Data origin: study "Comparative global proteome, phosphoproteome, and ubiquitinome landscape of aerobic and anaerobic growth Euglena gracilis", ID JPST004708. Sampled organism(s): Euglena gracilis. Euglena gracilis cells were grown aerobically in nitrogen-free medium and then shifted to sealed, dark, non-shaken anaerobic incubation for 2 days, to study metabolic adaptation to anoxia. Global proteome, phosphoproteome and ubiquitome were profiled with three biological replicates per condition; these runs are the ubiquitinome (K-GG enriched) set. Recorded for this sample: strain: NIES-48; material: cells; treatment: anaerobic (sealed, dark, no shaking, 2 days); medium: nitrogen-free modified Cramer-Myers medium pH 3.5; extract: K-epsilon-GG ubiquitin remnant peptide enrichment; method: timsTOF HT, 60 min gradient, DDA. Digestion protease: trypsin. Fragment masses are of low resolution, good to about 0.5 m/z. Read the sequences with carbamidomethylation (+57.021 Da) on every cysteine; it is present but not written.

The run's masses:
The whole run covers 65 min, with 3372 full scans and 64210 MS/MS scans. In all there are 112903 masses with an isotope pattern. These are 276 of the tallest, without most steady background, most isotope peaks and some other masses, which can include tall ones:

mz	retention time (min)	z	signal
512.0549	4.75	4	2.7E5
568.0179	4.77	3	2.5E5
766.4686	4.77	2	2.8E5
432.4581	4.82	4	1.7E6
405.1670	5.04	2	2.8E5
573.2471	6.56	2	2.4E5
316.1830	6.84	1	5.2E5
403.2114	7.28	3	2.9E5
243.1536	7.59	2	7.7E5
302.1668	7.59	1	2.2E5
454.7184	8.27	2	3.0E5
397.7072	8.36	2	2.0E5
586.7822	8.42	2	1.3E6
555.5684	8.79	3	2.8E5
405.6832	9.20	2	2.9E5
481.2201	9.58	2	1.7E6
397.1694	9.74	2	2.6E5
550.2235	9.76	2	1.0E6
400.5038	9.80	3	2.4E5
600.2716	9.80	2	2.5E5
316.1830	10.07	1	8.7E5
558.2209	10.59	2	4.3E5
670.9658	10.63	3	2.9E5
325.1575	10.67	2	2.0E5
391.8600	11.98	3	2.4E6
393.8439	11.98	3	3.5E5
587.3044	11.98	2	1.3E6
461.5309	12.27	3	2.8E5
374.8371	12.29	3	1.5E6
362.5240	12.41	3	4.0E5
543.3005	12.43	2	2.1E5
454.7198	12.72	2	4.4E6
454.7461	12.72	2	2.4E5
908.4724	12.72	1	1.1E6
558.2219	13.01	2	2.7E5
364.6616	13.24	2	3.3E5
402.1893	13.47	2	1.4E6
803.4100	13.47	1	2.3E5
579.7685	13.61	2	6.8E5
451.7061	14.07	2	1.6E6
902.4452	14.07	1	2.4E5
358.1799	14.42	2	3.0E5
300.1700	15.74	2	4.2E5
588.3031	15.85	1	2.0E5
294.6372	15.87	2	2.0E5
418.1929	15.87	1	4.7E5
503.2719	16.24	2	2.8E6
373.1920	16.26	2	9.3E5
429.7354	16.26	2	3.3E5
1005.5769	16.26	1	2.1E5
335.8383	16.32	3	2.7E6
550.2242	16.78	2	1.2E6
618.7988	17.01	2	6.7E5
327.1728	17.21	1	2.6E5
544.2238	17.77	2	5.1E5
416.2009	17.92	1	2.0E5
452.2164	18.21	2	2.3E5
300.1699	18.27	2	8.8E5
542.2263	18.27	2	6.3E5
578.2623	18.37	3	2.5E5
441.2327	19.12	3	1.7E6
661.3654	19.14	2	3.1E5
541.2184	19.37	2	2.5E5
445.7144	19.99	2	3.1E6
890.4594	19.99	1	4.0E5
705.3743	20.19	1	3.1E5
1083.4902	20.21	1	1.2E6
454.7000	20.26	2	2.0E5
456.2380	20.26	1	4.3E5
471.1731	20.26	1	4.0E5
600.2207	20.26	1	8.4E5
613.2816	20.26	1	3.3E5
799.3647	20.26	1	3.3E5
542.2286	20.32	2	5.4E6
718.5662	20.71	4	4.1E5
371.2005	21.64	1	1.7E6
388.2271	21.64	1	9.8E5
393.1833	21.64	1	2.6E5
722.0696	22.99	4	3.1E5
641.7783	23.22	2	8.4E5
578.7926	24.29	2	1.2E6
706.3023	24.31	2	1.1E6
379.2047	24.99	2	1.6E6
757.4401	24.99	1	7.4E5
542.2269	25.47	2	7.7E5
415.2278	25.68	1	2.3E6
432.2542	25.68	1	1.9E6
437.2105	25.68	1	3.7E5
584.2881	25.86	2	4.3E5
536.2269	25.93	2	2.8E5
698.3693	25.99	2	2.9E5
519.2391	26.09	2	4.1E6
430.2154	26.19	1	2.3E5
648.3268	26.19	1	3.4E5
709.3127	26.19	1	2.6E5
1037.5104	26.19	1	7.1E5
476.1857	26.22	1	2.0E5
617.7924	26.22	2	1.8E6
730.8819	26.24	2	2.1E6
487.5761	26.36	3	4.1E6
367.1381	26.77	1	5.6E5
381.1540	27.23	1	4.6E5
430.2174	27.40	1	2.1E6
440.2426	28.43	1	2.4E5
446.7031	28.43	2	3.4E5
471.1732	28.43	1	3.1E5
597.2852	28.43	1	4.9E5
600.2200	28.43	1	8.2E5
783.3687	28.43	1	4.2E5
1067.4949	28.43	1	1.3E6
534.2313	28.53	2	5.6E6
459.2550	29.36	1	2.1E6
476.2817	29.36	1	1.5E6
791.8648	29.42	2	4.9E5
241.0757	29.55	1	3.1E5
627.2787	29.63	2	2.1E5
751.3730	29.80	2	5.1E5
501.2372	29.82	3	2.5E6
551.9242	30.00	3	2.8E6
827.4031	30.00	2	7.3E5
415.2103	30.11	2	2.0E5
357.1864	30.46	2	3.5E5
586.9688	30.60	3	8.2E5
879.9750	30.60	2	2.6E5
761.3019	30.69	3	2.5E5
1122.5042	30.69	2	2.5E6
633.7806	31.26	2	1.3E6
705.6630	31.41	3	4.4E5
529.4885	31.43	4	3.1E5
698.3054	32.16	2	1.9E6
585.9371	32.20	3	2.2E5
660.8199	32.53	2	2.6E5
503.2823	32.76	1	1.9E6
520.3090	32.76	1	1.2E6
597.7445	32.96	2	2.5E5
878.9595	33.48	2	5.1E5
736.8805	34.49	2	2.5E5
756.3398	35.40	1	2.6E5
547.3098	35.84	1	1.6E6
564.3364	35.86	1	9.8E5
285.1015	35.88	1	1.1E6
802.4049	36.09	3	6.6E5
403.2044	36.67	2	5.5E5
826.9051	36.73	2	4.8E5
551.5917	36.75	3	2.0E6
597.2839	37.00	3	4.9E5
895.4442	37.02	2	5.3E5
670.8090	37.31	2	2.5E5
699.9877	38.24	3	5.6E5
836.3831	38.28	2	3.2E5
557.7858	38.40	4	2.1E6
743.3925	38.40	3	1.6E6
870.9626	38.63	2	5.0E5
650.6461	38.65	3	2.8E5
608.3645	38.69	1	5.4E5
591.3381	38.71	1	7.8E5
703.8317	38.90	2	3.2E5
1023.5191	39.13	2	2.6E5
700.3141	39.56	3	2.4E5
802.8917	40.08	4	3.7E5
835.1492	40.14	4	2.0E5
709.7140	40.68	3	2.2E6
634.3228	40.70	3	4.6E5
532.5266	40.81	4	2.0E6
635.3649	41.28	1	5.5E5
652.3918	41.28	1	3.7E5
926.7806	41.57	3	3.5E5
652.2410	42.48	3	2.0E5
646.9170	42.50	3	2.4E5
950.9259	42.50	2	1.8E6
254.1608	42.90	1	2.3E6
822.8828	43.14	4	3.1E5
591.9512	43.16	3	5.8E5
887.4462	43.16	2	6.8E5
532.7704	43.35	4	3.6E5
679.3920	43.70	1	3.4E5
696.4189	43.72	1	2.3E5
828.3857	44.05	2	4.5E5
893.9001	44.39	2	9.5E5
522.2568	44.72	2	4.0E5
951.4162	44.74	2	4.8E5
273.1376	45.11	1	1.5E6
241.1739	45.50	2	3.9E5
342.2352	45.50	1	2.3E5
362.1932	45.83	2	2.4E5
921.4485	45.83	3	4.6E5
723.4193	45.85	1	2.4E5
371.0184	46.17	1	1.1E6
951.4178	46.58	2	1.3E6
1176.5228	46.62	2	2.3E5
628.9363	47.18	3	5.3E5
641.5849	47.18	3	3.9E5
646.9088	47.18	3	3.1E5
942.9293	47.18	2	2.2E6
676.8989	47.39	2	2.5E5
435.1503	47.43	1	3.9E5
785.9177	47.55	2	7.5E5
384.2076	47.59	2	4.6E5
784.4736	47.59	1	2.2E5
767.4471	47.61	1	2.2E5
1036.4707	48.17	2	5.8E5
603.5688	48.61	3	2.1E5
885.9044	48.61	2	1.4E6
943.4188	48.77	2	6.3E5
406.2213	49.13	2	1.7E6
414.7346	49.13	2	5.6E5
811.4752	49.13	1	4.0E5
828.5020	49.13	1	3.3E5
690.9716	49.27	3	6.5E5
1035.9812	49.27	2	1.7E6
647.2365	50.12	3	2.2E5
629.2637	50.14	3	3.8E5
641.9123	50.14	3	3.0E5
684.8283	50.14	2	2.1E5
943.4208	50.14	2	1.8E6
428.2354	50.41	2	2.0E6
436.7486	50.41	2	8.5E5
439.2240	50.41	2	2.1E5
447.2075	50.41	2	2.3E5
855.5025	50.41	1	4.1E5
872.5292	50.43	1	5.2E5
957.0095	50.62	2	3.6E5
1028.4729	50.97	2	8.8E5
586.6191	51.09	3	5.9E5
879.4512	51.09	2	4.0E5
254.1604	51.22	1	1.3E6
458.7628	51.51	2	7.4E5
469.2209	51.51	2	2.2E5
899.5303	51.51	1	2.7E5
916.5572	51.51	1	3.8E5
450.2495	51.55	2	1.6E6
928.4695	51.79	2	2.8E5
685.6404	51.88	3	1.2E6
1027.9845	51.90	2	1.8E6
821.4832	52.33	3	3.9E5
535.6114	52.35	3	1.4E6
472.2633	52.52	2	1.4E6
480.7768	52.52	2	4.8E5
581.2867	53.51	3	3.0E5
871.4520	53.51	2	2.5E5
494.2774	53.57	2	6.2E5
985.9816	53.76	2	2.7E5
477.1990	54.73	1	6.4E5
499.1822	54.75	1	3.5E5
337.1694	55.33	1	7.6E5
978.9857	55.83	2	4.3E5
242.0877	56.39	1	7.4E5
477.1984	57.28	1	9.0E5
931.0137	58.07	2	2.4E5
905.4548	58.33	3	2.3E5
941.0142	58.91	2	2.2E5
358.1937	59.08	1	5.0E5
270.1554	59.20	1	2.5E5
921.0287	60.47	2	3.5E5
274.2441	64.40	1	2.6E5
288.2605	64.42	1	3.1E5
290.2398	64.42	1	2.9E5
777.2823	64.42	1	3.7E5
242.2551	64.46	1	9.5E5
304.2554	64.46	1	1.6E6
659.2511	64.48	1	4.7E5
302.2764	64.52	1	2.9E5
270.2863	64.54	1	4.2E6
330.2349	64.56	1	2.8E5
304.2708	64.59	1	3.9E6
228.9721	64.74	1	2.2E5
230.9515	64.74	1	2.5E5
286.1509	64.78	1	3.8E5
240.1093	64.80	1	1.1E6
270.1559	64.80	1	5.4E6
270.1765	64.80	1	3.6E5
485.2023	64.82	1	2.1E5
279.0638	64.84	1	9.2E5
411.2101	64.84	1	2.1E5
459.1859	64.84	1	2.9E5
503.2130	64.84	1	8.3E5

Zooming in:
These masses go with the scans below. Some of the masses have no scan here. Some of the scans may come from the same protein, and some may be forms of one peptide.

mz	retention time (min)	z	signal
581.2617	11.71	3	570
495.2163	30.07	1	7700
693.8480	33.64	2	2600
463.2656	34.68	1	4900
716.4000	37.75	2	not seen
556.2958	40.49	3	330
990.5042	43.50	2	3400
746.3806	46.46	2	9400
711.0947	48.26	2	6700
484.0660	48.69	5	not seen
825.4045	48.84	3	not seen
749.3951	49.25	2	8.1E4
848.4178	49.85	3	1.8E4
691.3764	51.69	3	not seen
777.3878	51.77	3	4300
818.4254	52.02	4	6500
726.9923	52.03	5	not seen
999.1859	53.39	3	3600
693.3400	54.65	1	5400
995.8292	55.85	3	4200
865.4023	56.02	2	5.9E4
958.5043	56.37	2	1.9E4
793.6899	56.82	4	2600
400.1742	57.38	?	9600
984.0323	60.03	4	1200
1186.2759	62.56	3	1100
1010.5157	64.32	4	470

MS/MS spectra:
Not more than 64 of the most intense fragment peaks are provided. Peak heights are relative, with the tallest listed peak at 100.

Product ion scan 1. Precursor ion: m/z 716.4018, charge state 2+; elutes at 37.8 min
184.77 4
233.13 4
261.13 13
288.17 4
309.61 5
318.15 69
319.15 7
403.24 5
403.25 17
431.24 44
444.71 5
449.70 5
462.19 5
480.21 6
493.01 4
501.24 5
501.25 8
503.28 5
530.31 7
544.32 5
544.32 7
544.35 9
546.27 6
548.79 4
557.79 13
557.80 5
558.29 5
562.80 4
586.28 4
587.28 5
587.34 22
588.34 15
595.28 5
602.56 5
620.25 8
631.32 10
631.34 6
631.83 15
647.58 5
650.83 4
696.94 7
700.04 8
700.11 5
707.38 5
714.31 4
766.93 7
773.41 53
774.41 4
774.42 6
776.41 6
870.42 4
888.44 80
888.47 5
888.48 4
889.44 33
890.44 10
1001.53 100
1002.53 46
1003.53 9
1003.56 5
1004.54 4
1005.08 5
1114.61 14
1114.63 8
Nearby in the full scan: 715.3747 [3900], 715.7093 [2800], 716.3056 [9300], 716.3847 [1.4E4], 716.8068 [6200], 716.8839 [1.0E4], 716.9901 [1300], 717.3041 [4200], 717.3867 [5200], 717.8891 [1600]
Peptide candidates:
1. GLFIIDGEGK(gg)LR [0.99]
Source protein: thioredoxin-dependent peroxiredoxin (prx1, W8VZ53, Euglena gracilis)
What each peak is:
288.17: y2
318.15: b3
403.25: a4
431.24: b4
444.71: y7(2+)
501.25: y8(2+)
530.31: y3
544.35: b5
557.79: y9(2+)
587.34: y4
631.83: y10(2+)
707.38: precursor-H2O(2+)
773.41: y6
774.41: y6 iso1
870.42: y7-H2O
888.44: y7
1001.53: y8
1002.53: y8 iso1
1114.61: y9

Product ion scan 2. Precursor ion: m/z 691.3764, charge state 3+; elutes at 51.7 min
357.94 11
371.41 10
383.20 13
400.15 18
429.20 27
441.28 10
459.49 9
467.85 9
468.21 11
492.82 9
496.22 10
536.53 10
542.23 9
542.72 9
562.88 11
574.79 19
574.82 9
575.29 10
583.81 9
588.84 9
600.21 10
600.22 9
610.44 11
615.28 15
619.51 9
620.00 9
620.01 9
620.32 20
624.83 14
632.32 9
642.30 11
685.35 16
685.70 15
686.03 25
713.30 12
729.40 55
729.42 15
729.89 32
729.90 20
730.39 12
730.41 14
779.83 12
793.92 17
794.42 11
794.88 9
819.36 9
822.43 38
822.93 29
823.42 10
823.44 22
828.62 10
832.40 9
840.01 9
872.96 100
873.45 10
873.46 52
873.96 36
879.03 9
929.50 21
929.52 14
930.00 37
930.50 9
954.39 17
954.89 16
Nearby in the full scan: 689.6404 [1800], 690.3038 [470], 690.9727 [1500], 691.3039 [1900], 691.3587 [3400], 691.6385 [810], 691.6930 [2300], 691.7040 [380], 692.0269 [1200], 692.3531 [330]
Peptide candidates:
1. DVLTGEPLVPWSSAFGLKR [0.90]
Source protein: Chloroplast light-harvesting protein CP29 Lhcb4 (A4QPH7, Euglena gracilis)
What each peak is:
429.20: b4
468.21: b5-H2O
574.79: y10(2+)
615.28: b6
620.32: y5
729.40: y13(2+)
793.92: y14(2+)
822.43: y15(2+)
872.96: y16(2+)
930.00: y17(2+)

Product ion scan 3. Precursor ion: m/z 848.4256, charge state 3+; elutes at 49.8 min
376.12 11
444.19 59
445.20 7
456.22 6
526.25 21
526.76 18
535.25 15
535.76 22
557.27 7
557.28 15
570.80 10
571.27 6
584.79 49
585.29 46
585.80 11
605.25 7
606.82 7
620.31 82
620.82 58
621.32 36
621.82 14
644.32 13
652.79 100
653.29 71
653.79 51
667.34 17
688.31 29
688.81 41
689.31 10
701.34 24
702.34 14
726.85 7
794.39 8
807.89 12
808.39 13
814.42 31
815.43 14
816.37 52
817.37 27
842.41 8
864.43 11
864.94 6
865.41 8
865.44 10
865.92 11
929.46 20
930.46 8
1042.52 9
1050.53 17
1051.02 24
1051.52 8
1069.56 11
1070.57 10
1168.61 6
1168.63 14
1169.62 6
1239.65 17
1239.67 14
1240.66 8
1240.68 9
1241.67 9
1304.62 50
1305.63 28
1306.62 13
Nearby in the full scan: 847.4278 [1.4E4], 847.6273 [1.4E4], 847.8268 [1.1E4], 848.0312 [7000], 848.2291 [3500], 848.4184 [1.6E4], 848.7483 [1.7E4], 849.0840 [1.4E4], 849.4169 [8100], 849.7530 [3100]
Peptide candidates:
1. GGRPLWFPSAVAPDYLDGSLPGDR [0.99]
Source protein: Chloroplast light-harvesting protein CP29 Lhcb4 (A4QPH7, Euglena gracilis)
What each peak is:
444.19: y4
445.20: y4 iso1
535.76: b10(2+)
557.28: y5
584.79: b11(2+)
620.31: b12(2+)
644.32: y6
652.79: y12(2+)
667.34: b6
688.81: y13(2+)
701.34: y7
702.34: y7 iso1
726.85: b14(2+)
807.89: b15(2+) or y16-H2O(2+)
814.42: b7
815.43: b7 iso1
816.37: y8
817.37: y8 iso1
842.41: precursor-H2O(3+)
864.43: b16(2+)
865.92: y17(2+)
929.46: y9
930.46: y9 iso1
1051.02: b20(2+)
1069.56: b10
1070.57: b10 iso1
1168.63: b11
1169.62: b11 iso1
1239.65: b12
1304.62: y12
1305.63: y12 iso1

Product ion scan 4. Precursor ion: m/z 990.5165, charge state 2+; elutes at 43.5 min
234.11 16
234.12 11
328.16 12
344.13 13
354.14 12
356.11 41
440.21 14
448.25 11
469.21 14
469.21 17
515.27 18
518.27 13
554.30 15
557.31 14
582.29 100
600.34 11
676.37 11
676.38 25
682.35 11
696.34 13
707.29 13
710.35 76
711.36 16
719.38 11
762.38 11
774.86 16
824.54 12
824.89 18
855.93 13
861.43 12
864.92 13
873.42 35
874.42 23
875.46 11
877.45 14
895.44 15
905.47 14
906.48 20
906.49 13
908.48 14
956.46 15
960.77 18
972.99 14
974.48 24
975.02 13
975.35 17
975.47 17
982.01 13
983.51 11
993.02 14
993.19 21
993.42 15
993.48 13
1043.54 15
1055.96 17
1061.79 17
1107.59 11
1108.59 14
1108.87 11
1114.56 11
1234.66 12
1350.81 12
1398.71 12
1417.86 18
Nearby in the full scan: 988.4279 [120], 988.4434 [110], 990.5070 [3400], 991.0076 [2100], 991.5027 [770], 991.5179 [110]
Peptide candidates:
1. PEELLQYTTGTADITLSK [0.99]
Source protein: Chloroplast light-harvesting protein CP29 Lhcb4 (A4QPH7, Euglena gracilis)
What each peak is:
234.11: y2
328.16: a3
356.11: b3
448.25: y4
469.21: b4
554.30: a5 or y11(2+)
582.29: b5
676.38: y6
682.35: a6
710.35: b6
711.36: b6 iso1
873.42: b7
874.42: b7 iso1
877.45: y16(2+)
905.47: y9
956.46: b8-H2O
974.48: b8
1107.59: y11
1114.56: b10-H2O
1398.71: y13

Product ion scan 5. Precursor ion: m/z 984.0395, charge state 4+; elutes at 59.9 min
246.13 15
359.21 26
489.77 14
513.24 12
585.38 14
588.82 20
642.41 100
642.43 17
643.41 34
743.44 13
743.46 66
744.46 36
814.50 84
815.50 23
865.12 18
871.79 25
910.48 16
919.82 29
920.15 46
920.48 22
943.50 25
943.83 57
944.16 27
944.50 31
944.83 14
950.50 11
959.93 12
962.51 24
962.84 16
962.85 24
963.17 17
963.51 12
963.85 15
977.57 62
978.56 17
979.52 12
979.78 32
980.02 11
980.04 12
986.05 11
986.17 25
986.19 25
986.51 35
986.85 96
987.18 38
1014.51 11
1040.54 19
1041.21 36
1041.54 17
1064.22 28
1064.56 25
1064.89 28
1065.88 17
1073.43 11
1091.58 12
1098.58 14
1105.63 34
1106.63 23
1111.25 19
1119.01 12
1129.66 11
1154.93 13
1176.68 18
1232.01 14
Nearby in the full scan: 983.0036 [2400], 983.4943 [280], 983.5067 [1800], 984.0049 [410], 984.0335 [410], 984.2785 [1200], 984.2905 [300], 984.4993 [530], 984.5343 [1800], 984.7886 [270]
Peptide candidates:
1. IQGDVVLAAAYAHELPIHGAVVGLTNFAGAYATGLLLAR [0.90]
Source protein: 60S large subunit ribosomal protein uL18 (A0A7L5NT06, Euglena gracilis)
What each peak is:
246.13: y2
359.21: y3
513.24: b5
585.38: y5
588.82: y12(2+)
642.41: y6
743.46: y7
744.46: y7 iso1
814.50: y8
815.50: y8 iso1
910.48: a10
920.15: b27(3+)
920.48: b10-H2O
943.83: b28(3+)
962.84: b29(3+)
977.57: y9
979.78: precursor-H2O(4+)
986.51: b30(3+)
1014.51: b20(2+)
1105.63: y11
1106.63: y11 iso1
1154.93: b35(3+)
1176.68: y12

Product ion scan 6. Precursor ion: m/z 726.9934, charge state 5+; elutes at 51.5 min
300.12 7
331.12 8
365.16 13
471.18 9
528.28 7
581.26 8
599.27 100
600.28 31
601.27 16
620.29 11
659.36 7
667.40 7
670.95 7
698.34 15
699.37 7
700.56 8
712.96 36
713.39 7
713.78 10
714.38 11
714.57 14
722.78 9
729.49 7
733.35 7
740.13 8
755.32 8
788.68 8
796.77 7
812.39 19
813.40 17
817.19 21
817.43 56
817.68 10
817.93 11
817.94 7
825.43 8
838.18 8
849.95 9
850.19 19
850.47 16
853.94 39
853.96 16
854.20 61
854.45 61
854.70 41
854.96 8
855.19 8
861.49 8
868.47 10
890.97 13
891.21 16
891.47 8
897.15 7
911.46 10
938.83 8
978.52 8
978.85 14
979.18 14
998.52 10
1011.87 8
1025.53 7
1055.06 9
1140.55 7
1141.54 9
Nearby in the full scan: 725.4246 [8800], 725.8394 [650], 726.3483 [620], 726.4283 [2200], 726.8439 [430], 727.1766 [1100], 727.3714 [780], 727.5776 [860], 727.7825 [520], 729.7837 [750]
Peptide candidates:
1. AFM(ox)DTGLARVTTGARIFAVLKGVVDGGVNVPHSMK [0.90]
Source protein: 60S large subunit ribosomal protein uL18 (A0A7L5NT06, Euglena gracilis)
What each peak is:
300.12: y5(2+)
365.16: y3
581.26: y5-H2O
599.27: y5
600.28: y5 iso1
620.29: y12(2+)
698.34: y6
699.37: y6 iso1
812.39: y7
868.47: y17(2+)
911.46: y8
978.85: b29(3+)
998.52: b19(2+) or y29(3+)
1025.53: y10
1055.06: b20(2+)
1140.55: y11

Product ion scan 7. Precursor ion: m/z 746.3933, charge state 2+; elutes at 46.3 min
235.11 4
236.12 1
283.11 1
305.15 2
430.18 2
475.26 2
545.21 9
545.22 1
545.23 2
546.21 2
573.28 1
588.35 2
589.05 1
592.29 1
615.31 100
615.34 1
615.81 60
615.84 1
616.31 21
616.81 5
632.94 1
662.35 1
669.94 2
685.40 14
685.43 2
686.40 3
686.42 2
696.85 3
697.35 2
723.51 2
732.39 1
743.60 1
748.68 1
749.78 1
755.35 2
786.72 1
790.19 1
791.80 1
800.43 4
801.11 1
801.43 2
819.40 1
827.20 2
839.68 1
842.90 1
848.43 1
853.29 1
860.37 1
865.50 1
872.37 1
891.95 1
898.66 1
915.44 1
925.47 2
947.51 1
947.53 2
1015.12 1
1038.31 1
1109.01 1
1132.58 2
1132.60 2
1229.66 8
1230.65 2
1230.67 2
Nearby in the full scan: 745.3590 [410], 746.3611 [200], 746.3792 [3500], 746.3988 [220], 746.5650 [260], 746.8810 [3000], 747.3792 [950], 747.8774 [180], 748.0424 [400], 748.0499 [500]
Peptide candidates:
1. VYPGGAFDPLGLASK [0.90]
Source protein: Chloroplast light-harvesting protein CP29 Lhcb4 (A4QPH7, Euglena gracilis)
What each peak is:
235.11: a2
545.21: b6
615.31: y13(2+)
685.40: y7
696.85: y14(2+)
800.43: y8
1132.58: y12
1229.66: y13

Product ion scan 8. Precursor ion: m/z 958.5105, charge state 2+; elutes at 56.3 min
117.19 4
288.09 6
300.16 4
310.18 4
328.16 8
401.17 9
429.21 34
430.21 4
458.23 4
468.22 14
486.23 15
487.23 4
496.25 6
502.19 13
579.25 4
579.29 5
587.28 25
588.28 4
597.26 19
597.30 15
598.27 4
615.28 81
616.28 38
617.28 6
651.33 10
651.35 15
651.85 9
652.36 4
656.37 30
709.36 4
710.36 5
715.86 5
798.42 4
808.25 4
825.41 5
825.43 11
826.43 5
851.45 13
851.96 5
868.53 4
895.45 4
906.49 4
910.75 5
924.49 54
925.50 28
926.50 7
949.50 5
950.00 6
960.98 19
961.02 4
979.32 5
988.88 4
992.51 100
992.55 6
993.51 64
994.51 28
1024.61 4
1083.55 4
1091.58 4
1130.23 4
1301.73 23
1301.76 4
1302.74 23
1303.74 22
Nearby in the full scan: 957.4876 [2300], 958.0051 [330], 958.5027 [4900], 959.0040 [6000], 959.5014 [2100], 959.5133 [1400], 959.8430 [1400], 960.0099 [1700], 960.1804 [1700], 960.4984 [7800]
Compared with scan 2, the neutral mass is about 156.10 Da lighter. Recurring here: scan 2's b4 and b6. Moved by the same mass, divided by the ion's charge: that scan's y13(2+) to 651.35 (y12(2+) here), y14(2+) to 715.86 (y13(2+) here).
Peptide candidates:
1. DVLTGEPLVPWSSAFGLK [0.99]
Source protein: Chloroplast light-harvesting protein CP29 Lhcb4 (A4QPH7, Euglena gracilis)
What each peak is:
310.18: b3-H2O
328.16: b3
401.17: a4
429.21: b4
430.21: b4 iso1
458.23: a5
468.22: b5-H2O
486.23: b5
487.23: b5 iso1
587.28: a6
597.26: b6-H2O
615.28: b6
616.28: b6 iso1
651.35: y12(2+)
709.36: y7
715.86: y13(2+)
825.43: b8
826.43: b8 iso1
851.45: y16(2+)
895.45: y8
906.49: b9-H2O
924.49: b9
925.50: b9 iso1
949.50: precursor-H2O(2+)
992.51: y9
1091.58: y10
1301.73: y12

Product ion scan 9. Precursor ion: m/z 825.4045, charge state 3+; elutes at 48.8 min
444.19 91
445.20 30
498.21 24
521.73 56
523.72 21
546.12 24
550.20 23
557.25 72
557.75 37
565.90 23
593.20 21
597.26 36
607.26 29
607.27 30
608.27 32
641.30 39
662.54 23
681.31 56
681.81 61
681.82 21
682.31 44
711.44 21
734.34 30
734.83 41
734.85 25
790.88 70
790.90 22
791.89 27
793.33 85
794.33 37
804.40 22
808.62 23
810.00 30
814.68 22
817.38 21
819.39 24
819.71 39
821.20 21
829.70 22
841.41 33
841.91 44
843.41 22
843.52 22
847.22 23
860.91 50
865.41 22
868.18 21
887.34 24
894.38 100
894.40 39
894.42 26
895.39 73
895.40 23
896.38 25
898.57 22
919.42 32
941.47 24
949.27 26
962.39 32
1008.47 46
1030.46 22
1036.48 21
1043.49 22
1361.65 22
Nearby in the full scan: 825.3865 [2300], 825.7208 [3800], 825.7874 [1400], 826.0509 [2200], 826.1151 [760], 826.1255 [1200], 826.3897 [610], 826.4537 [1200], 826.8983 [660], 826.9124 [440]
Peptide candidates:
1. RPTWFPGAEAPAWLTGEYPGDR [0.90]
Source protein: Chloroplast light-harvesting complex II protein (Lhcbm10, A8HPH1, Euglena gracilis)
What each peak is:
444.19: y4
445.20: y4 iso1
521.73: b9(2+)
557.25: b10(2+)
607.27: y5
641.30: b12(2+)
681.81: y12(2+)
734.83: b13(2+)
790.88: b14(2+)
793.33: y7
794.33: y7 iso1
817.38: y15(2+)
819.71: precursor-H2O(3+)
841.91: b15(2+)
894.38: y8
1361.65: y12

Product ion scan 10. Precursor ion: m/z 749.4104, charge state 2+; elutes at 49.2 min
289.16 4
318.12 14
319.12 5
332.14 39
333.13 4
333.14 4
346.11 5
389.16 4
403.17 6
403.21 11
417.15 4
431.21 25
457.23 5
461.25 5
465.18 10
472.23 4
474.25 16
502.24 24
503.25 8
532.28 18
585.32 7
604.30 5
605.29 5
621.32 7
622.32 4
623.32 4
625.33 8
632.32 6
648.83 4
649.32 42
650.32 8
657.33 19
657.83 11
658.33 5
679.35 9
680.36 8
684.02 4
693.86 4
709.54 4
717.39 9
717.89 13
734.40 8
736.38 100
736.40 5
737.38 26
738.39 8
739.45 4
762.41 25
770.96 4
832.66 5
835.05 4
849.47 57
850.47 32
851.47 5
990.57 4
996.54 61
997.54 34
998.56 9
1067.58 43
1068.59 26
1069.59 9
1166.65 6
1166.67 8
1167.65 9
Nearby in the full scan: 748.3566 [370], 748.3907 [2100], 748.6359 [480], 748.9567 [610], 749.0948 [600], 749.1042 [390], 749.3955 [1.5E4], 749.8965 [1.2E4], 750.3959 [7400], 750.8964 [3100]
Peptide candidates:
1. LAM(ox)VAFLGFATAAAK [0.99]
Source protein: Chloroplast light-harvesting protein CP29 Lhcb4 (A4QPH7, Euglena gracilis)
What each peak is:
289.16: y3
332.14: b3
403.21: a4
431.21: b4
461.25: y5
474.25: a5
502.24: b5
503.25: b5 iso1
532.28: y6
621.32: a6
649.32: b6
650.32: b6 iso1
657.33: y13(2+)
679.35: y7
734.40: a7
736.38: y8
762.41: b7
849.47: y9
850.47: y9 iso1
996.54: y10
997.54: y10 iso1
1067.58: y11
1068.59: y11 iso1
1166.67: y12

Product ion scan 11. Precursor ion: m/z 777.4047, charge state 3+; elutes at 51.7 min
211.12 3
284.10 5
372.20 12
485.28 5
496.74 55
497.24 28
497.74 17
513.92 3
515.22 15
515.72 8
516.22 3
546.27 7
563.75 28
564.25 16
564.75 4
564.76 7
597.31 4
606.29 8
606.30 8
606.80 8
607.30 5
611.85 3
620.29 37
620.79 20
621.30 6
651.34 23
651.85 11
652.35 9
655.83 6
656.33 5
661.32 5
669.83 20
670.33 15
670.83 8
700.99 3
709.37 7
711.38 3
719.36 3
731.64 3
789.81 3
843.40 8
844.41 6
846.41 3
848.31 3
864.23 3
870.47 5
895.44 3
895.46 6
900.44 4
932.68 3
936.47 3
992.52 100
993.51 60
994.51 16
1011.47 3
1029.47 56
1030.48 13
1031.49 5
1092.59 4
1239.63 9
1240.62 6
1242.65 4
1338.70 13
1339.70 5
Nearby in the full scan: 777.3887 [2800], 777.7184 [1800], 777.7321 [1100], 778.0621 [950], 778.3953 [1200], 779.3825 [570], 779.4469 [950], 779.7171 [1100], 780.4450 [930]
Against scan 8, the neutral mass is about 414.19 Da heavier. Shared peaks include scan 8's y7, y8, y9 and y12(2+). Moved by the same mass: scan 8's b4 to 843.40 (b7 here), b5 to 900.44 (b8 here), b6 to 1029.47 (b9 here), b8 to 1239.63 (b11 here), b9 to 1338.70 (b12 here).
Peptide candidates:
1. EERDVLTGEPLVPWSSAFGLK [0.90]
Source protein: Chloroplast light-harvesting protein CP29 Lhcb4 (A4QPH7, Euglena gracilis)
What each peak is:
496.74: y9(2+)
515.22: b9(2+)
546.27: y10(2+)
563.75: b10(2+)
620.29: b11(2+)
651.34: y12(2+)
669.83: b12(2+)
709.37: y7
843.40: b7
895.46: y8
900.44: b8
992.52: y9
993.51: y9 iso1
1011.47: b9-H2O
1029.47: b9
1030.48: b9 iso1
1239.63: b11
1240.62: b11 iso1
1338.70: b12
1339.70: b12 iso1

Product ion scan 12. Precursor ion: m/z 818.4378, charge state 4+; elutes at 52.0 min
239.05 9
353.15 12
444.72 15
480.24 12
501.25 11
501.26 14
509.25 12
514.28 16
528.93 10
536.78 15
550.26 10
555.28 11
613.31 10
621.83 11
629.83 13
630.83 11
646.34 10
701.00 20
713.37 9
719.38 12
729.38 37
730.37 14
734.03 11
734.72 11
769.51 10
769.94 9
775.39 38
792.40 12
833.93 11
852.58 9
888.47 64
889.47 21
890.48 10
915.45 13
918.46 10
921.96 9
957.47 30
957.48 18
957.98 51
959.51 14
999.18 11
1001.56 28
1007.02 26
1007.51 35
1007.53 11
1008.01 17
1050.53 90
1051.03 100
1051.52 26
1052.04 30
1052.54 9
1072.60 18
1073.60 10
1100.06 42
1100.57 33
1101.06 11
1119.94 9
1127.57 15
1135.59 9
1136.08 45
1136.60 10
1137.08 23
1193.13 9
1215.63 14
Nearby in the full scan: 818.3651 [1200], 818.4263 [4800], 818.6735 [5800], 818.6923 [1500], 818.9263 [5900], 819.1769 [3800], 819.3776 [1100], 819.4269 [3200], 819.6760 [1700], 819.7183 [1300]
Peptide candidates:
1. FKEIGAELLAVSVDSQFSHLAWINTPRNK [0.99]
Source protein: thioredoxin-dependent peroxiredoxin (prx1, W8VZ53, Euglena gracilis)
What each peak is:
444.72: b8(2+)
501.25: b4-NH3 or b9(2+)
514.28: y4
536.78: b10(2+)
550.26: y9(2+)
629.83: b12(2+)
646.34: b6
701.00: y18(3+)
729.38: y6
730.37: y6 iso1
734.03: y19(3+)
775.39: b7
792.40: y13(2+)
888.47: b8
889.47: b8 iso1
918.46: b17(2+) or y25(3+)
957.98: y16(2+)
1001.56: b9
1007.51: y17(2+)
1051.03: y18(2+)
1072.60: b10
1073.60: b10 iso1
1100.06: y19(2+)
1136.08: y20(2+)

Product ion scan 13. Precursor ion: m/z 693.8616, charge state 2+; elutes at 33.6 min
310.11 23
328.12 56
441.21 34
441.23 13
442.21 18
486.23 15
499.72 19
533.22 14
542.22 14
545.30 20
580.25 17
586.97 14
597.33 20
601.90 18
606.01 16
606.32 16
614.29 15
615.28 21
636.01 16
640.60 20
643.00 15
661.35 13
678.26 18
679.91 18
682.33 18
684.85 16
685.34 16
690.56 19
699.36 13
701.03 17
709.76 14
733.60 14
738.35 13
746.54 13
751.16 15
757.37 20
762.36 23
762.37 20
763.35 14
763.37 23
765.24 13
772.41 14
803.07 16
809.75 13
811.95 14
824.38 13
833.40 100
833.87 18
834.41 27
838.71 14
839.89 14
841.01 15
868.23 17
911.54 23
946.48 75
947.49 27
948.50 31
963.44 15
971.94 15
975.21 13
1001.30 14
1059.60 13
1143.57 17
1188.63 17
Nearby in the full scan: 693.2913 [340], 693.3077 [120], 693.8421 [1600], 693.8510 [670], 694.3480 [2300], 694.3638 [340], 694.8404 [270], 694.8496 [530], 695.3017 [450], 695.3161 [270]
Peptide candidates:
1. PTEIIAFNDAAPK [0.99]
Source protein: thioredoxin-dependent peroxiredoxin (prx1, W8VZ53, Euglena gracilis)
What each peak is:
310.11: b3-H2O
328.12: b3
441.21: b4
615.28: y6
684.85: precursor-H2O(2+)
762.36: y7
772.41: b7
833.40: y8
946.48: y9
947.49: y9 iso1
1059.60: y10
1143.57: b11
1188.63: y11

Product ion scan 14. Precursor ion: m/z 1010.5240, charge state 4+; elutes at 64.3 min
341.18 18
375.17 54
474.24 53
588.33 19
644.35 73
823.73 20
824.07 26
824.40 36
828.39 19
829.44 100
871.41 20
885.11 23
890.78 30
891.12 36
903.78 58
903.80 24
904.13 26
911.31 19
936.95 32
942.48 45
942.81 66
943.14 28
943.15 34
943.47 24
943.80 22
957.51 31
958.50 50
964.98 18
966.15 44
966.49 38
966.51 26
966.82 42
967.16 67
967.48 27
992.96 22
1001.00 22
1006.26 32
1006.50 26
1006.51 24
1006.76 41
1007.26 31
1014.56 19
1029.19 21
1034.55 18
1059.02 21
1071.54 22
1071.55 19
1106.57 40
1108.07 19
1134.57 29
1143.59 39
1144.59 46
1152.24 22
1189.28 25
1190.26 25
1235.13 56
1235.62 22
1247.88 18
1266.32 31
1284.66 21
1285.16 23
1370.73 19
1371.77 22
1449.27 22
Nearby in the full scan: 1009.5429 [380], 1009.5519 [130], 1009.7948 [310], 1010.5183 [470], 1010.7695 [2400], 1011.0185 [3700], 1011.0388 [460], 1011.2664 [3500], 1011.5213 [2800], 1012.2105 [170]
Peptide candidates:
1. ECELIHGRWAM(ox)LFVLGALVGEAVTGVAWQNAGLVEAR [0.90]
Source protein: Chloroplast light-harvesting protein CP29 Lhcb4 (A4QPH7, Euglena gracilis)
What each peak is:
375.17: y3
474.24: y4
644.35: y6
824.07: b22(3+)
829.44: y8
890.78: b24(3+)
942.81: b26(3+)
957.51: y9
964.98: b16(2+)
966.15: b27(3+)
1006.26: precursor-H2O(4+)
1106.57: b19(2+)
1143.59: y10
1189.28: b33(3+)
1235.13: b22(2+)
1284.66: b23(2+)
1370.73: y13

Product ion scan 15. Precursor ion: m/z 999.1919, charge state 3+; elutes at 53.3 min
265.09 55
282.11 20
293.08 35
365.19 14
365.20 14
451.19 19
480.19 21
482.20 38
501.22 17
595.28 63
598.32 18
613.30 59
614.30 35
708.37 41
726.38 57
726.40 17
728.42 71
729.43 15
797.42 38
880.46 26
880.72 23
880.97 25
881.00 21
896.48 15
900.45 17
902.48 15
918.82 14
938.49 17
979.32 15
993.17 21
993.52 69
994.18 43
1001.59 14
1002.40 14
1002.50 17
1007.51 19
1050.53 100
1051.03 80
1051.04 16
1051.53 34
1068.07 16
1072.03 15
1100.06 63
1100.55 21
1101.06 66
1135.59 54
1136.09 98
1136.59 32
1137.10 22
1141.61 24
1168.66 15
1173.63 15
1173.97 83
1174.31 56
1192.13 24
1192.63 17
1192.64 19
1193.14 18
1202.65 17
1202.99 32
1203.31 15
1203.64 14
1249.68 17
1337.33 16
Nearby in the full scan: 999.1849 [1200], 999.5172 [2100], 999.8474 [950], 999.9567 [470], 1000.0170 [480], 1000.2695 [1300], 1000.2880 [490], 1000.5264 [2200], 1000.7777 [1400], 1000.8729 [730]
Relative to scan 12, the neutral mass is about 275.17 Da lighter. The peaks in common include scan 12's y17(2+), y19(2+) and y20(2+). Shifted by that mass: scan 12's b8 to 613.30 (b6 here), b9 to 726.38 (b7 here), b10 to 797.42 (b8 here).
Peptide candidates:
1. EIGAELLAVSVDSQFSHLAWINTPRNK [0.90]
Source protein: thioredoxin-dependent peroxiredoxin (prx1, W8VZ53, Euglena gracilis)
What each peak is:
282.11: b3-H2O
365.20: y6(2+)
482.20: b5-H2O
595.28: b6-H2O
598.32: y5-NH3
613.30: b6
708.37: b7-H2O
726.38: b7
797.42: b8
896.48: b9
900.45: y15(2+)
918.82: y25(3+)
993.52: precursor-H2O(3+)
1007.51: y17(2+)
1050.53: y18(2+)
1100.06: y19(2+)
1136.09: y20(2+)
1192.13: y21(2+)

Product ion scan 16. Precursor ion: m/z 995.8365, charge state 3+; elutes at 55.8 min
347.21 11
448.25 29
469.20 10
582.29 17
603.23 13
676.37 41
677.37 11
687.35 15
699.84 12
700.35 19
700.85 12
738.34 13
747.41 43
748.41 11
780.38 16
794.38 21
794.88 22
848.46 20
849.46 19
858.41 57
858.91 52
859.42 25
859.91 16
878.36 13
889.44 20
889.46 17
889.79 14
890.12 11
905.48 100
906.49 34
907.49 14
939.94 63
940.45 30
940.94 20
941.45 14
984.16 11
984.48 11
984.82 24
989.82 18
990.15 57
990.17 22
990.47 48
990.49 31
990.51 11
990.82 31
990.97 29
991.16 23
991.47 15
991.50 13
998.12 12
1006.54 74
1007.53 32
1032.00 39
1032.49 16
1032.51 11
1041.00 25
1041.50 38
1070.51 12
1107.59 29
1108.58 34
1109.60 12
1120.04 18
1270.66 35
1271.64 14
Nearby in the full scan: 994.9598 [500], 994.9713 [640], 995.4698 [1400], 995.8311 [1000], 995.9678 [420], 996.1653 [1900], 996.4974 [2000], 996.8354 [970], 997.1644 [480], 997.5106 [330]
Relative to scan 4, this peptide measures about 1005.47 Da heavier. The peaks in common include scan 4's y4, y6, y9 and y11.
Peptide candidates:
1. GFDPWGFAKPEELLQYTTGTADITLSK [0.99]
Source protein: Chloroplast light-harvesting protein CP29 Lhcb4 (A4QPH7, Euglena gracilis)
What each peak is:
347.21: y3
448.25: y4
603.23: b5
676.37: y6
677.37: y6 iso1
700.35: y13(2+)
738.34: b13(2+)
747.41: y7
748.41: y7 iso1
794.88: b14(2+)
848.46: y8
858.41: b15(2+)
878.36: b8
889.79: y24(3+)
905.48: y9
906.49: y9 iso1
939.94: b16(2+)
990.15: precursor-H2O(3+)
990.47: y18(2+) or b17(2+)
1006.54: y10
1007.53: y10 iso1
1032.00: b18-H2O(2+)
1041.50: b18(2+)
1107.59: y11
1120.04: b20(2+)
1270.66: y12
1271.64: y12 iso1

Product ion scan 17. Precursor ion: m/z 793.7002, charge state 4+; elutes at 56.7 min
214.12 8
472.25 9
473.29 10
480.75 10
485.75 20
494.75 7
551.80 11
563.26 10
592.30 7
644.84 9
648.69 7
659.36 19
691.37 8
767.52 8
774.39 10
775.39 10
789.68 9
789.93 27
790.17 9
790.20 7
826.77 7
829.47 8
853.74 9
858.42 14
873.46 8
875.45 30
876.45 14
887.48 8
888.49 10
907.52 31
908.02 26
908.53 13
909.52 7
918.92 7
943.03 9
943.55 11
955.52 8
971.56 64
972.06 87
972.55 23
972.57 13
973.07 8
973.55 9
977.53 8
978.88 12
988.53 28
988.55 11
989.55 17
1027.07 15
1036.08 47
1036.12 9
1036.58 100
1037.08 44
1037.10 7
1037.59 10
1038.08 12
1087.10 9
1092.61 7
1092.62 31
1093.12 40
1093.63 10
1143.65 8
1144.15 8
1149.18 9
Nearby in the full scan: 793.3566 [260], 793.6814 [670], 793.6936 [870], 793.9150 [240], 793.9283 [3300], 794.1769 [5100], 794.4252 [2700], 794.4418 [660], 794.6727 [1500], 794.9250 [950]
Peptide candidates:
1. QIAKDYGVLIEGAGVALRGLFIIDGEGKLR [0.90]
Source protein: thioredoxin-dependent peroxiredoxin (prx1, W8VZ53, Euglena gracilis)
What each peak is:
214.12: a2
473.29: y4
494.75: b9(2+)
659.36: y6
774.39: y7
829.47: y15(2+)
858.42: b8-NH3
875.45: b8
876.45: b8 iso1
887.48: y8
907.52: y17(2+)
918.92: b18-H2O(2+)
943.55: y18(2+)
972.06: y19(2+)
988.53: b9
1036.58: y20(2+)
1087.10: b21(2+)
1093.12: y21(2+)
1143.65: b22(2+)
1149.18: y22(2+)

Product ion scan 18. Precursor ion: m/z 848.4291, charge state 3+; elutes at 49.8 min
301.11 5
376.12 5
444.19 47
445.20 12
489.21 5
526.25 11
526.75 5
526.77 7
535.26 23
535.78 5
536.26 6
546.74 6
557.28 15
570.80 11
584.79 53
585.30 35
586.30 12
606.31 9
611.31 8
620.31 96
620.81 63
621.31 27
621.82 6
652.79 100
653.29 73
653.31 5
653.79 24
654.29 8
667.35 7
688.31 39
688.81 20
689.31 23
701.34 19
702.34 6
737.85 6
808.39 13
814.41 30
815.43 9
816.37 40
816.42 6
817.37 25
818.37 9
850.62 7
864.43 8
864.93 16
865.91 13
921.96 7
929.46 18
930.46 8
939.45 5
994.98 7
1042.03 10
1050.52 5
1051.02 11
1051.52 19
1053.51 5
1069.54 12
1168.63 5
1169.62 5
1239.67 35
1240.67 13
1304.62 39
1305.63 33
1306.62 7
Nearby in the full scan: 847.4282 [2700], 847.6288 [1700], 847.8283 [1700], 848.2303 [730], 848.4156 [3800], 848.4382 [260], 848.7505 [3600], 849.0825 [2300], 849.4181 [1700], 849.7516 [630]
Same precursor as scan 3 and at about the same time. Recurring here: scan 3's b20(2+), y4, y5, y7, y8, y9, y12 and y12(2+).
Peptide candidates:
1. GGRPLWFPSAVAPDYLDGSLPGDR [0.99]
Source protein: Chloroplast light-harvesting protein CP29 Lhcb4 (A4QPH7, Euglena gracilis)
What each peak is:
444.19: y4
445.20: y4 iso1
535.26: b10(2+)
546.74: y10(2+)
557.28: y5
584.79: b11(2+)
611.31: b12-H2O(2+)
620.31: b12(2+)
652.79: y12(2+)
667.35: b6
688.31: y13(2+)
701.34: y7
702.34: y7 iso1
737.85: y14(2+)
814.41: b7
815.43: b7 iso1
816.37: y8
864.93: b16(2+)
921.96: b17(2+)
929.46: y9
930.46: y9 iso1
939.45: y18(2+)
1042.03: b20-NH3(2+) or b20-H2O(2+)
1051.02: b20(2+)
1051.52: b10-H2O
1069.54: b10
1168.63: b11
1169.62: b11 iso1
1239.67: b12
1240.67: b12 iso1
1304.62: y12
1305.63: y12 iso1

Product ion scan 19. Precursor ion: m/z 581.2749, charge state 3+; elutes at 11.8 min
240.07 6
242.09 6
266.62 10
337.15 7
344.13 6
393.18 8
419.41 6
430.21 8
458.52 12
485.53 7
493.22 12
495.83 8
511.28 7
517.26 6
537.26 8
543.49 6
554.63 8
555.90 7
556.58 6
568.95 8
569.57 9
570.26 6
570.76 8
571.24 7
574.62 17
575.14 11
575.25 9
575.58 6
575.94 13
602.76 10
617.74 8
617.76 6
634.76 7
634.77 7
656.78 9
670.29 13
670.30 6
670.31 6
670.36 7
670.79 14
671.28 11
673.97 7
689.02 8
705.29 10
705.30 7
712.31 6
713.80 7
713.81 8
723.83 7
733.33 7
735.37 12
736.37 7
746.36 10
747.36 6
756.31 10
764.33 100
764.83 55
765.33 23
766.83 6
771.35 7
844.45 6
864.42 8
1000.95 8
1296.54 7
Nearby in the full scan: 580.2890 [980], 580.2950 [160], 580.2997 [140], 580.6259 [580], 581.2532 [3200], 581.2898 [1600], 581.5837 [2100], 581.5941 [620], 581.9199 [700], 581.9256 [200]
Peptide candidates: none found

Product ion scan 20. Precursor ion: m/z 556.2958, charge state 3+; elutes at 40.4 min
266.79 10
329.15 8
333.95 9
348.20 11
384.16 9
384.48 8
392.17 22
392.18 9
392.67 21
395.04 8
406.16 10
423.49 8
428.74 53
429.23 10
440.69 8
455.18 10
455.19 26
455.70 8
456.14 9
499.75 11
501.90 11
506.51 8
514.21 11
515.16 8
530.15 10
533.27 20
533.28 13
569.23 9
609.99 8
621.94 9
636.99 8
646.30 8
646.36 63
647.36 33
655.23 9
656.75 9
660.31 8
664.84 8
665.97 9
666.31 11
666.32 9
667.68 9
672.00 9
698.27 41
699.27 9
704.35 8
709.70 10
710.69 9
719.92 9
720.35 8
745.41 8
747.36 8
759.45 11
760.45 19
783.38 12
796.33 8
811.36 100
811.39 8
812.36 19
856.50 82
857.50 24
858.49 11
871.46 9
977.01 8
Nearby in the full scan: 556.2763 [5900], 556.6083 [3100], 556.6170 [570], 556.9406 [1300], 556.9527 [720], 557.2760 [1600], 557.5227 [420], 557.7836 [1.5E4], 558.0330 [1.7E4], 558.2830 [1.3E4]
Peptide candidates:
1. GGLGHM(ox)EIPLIADVTK [0.98]
Source protein: thioredoxin-dependent peroxiredoxin (prx1, W8VZ53, Euglena gracilis)
What each peak is:
329.15: y3-H2O
406.16: b8(2+)
428.74: y8(2+)
455.18: b9(2+)
533.27: y5
569.23: b6
646.36: y6
647.36: y6 iso1
698.27: b7
699.27: b7 iso1
720.35: y13(2+)
759.45: y7
811.36: b8
856.50: y8
857.50: y8 iso1

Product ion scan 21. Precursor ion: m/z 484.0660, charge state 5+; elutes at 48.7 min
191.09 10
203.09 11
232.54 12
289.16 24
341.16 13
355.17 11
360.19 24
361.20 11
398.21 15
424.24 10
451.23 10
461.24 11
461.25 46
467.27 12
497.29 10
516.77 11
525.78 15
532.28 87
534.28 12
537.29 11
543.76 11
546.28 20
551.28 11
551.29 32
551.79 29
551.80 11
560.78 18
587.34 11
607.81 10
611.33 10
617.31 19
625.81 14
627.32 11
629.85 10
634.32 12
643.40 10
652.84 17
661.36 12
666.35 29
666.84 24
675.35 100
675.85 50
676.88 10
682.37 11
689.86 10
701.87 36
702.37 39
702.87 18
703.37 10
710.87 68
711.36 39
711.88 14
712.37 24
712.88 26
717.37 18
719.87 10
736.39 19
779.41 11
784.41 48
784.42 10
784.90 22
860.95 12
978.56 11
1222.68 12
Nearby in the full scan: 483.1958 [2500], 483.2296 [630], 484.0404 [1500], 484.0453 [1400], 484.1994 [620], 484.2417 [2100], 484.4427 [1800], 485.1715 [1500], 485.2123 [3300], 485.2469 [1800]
Compared with scan 10, this peptide measures about 918.49 Da heavier. Shared peaks include scan 10's y3, y5, y6 and y8.
Peptide candidates:
1. EAEIKHARLAMVAFLGFATAAAK [0.99]
Source protein: Chloroplast light-harvesting protein CP29 Lhcb4 (A4QPH7, Euglena gracilis)
What each peak is:
289.16: y3
360.19: y4
461.25: y5
532.28: y6
534.28: y11(2+)
625.81: b11(2+)
661.36: y7-H2O
666.35: b12-H2O(2+)
675.35: b12(2+)
701.87: b13-H2O(2+)
710.87: b13(2+)
736.39: y8
779.41: b7
784.41: b14(2+)

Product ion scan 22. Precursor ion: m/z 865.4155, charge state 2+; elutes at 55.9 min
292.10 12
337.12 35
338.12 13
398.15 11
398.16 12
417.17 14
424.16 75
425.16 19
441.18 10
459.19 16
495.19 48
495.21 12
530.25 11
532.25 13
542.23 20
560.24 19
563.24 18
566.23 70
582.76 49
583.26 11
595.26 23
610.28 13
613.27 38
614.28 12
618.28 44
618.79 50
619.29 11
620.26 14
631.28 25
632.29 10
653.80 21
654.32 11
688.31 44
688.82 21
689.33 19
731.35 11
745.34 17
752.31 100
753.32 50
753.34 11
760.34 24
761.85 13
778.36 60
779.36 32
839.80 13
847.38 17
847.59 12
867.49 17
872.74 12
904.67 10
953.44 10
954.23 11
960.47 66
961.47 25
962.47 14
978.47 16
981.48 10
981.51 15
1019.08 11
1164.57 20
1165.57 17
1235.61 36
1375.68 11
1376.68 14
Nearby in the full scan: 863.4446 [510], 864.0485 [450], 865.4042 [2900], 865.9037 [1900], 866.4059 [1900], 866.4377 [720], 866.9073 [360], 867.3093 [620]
Peptide candidates:
1. TGAGATTAFSIWAASFGN [0.99]
Source protein: Chloroplast light-harvesting protein CP29 Lhcb4 (A4QPH7, Euglena gracilis)
What each peak is:
337.12: y3
424.16: y4
425.16: y4 iso1
441.18: b6-H2O
459.19: b6
495.19: y5
532.25: a7
542.23: b7-H2O
560.24: b7
566.23: y6
613.27: b8-H2O
614.28: b8-H2O iso1
631.28: b8
632.29: b8 iso1
752.31: y7
753.32: y7 iso1
760.34: b9-H2O
778.36: b9
779.36: b9 iso1
847.38: b10-H2O or y8-H2O
960.47: b11-H2O
961.47: b11-H2O iso1
978.47: b11
1164.57: b12
1165.57: b12 iso1
1235.61: b13
1375.68: b15-H2O

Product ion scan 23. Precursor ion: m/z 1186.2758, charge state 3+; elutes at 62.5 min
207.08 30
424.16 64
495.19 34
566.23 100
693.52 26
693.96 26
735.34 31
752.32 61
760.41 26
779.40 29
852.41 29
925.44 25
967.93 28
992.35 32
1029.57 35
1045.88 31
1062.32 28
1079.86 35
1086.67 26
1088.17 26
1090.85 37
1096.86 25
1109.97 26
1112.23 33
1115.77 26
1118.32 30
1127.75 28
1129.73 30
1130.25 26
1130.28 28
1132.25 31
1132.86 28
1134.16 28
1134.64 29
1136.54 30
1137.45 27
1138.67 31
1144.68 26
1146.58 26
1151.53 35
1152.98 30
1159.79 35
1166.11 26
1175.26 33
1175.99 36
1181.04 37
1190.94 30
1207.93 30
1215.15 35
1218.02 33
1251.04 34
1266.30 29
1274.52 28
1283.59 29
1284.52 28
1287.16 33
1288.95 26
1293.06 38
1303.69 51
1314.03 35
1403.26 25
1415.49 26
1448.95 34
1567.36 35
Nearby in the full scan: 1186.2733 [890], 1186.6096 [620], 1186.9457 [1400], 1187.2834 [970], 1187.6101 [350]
Compared with scan 22, the neutral mass is about 1826.99 Da heavier. Shared peaks include scan 22's y4, y5, y6 and y7.
Peptide candidates:
1. HARLAMVAFLGFATAAAKTGAGATTAFSIWAASFGN [0.60]
Source protein: Chloroplast light-harvesting protein CP29 Lhcb4 (A4QPH7, Euglena gracilis), if the peptide is right
What each peak is:
424.16: y4
495.19: y5
566.23: y6
693.52: b13(2+)
752.32: y7
779.40: b7
1086.67: y23(2+)
1134.64: b24-H2O(2+) or y35-H2O(3+)
1403.26: b29(2+)
1567.36: b32(2+)

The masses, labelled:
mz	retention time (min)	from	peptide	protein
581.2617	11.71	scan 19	unlabelled	-
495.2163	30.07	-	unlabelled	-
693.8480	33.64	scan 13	PTEIIAFNDAAPK	prx1
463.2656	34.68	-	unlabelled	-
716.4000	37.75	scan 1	GLFIIDGEGK(gg)LR	prx1
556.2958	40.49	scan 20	GGLGHM(ox)EIPLIADVTK	prx1
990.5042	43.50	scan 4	PEELLQYTTGTADITLSK	Chloroplast light-harvesting protein CP29 Lhcb4 (A4QPH7)
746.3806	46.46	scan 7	VYPGGAFDPLGLASK	Chloroplast light-harvesting protein CP29 Lhcb4 (A4QPH7)
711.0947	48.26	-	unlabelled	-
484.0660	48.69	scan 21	EAEIKHARLAMVAFLGFATAAAK	Chloroplast light-harvesting protein CP29 Lhcb4 (A4QPH7)
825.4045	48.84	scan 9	RPTWFPGAEAPAWLTGEYPGDR	Lhcbm10
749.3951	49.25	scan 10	LAM(ox)VAFLGFATAAAK	Chloroplast light-harvesting protein CP29 Lhcb4 (A4QPH7)
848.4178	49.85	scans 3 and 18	GGRPLWFPSAVAPDYLDGSLPGDR	Chloroplast light-harvesting protein CP29 Lhcb4 (A4QPH7)
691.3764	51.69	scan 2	DVLTGEPLVPWSSAFGLKR	Chloroplast light-harvesting protein CP29 Lhcb4 (A4QPH7)
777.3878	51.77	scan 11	EERDVLTGEPLVPWSSAFGLK	Chloroplast light-harvesting protein CP29 Lhcb4 (A4QPH7)
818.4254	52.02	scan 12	FKEIGAELLAVSVDSQFSHLAWINTPRNK	prx1
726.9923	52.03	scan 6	AFM(ox)DTGLARVTTGARIFAVLKGVVDGGVNVPHSMK	60S large subunit ribosomal protein uL18 (A0A7L5NT06)
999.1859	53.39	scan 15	EIGAELLAVSVDSQFSHLAWINTPRNK	prx1
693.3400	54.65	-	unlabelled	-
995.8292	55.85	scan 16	GFDPWGFAKPEELLQYTTGTADITLSK	Chloroplast light-harvesting protein CP29 Lhcb4 (A4QPH7)
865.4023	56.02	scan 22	TGAGATTAFSIWAASFGN	Chloroplast light-harvesting protein CP29 Lhcb4 (A4QPH7)
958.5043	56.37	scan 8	DVLTGEPLVPWSSAFGLK	Chloroplast light-harvesting protein CP29 Lhcb4 (A4QPH7)
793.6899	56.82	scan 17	QIAKDYGVLIEGAGVALRGLFIIDGEGKLR	prx1
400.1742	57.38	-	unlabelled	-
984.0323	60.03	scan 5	IQGDVVLAAAYAHELPIHGAVVGLTNFAGAYATGLLLAR	60S large subunit ribosomal protein uL18 (A0A7L5NT06)
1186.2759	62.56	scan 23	HARLAMVAFLGFATAAAKTGAGATTAFSIWAASFGN (uncertain)	Chloroplast light-harvesting protein CP29 Lhcb4 (A4QPH7), if the peptide is right
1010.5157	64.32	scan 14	ECELIHGRWAM(ox)LFVLGALVGEAVTGVAWQNAGLVEAR	Chloroplast light-harvesting protein CP29 Lhcb4 (A4QPH7)

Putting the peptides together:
- Scans 1, 12, 13, 15, 17 and 20: 6 peptides of thioredoxin-dependent peroxiredoxin (prx1, W8VZ53, Euglena gracilis). These scans cover residues 49-136 of its 195 residues.
- Scans 2, 3, 4, 7, 8, 10, 11, 14, 16, 18, 21 and 22: 11 peptides of Chloroplast light-harvesting protein CP29 Lhcb4 (A4QPH7, Euglena gracilis). These scans cover residues 35-85, 97-118, 121-157, 199-213 and 223-263 of its 263 residues. Scan 23 may belong here too.
- Scans 5 and 6: 2 peptides of 60S large subunit ribosomal protein uL18 (A0A7L5NT06, Euglena gracilis). These scans cover residues 68-106 and 142-176 of its 260 residues.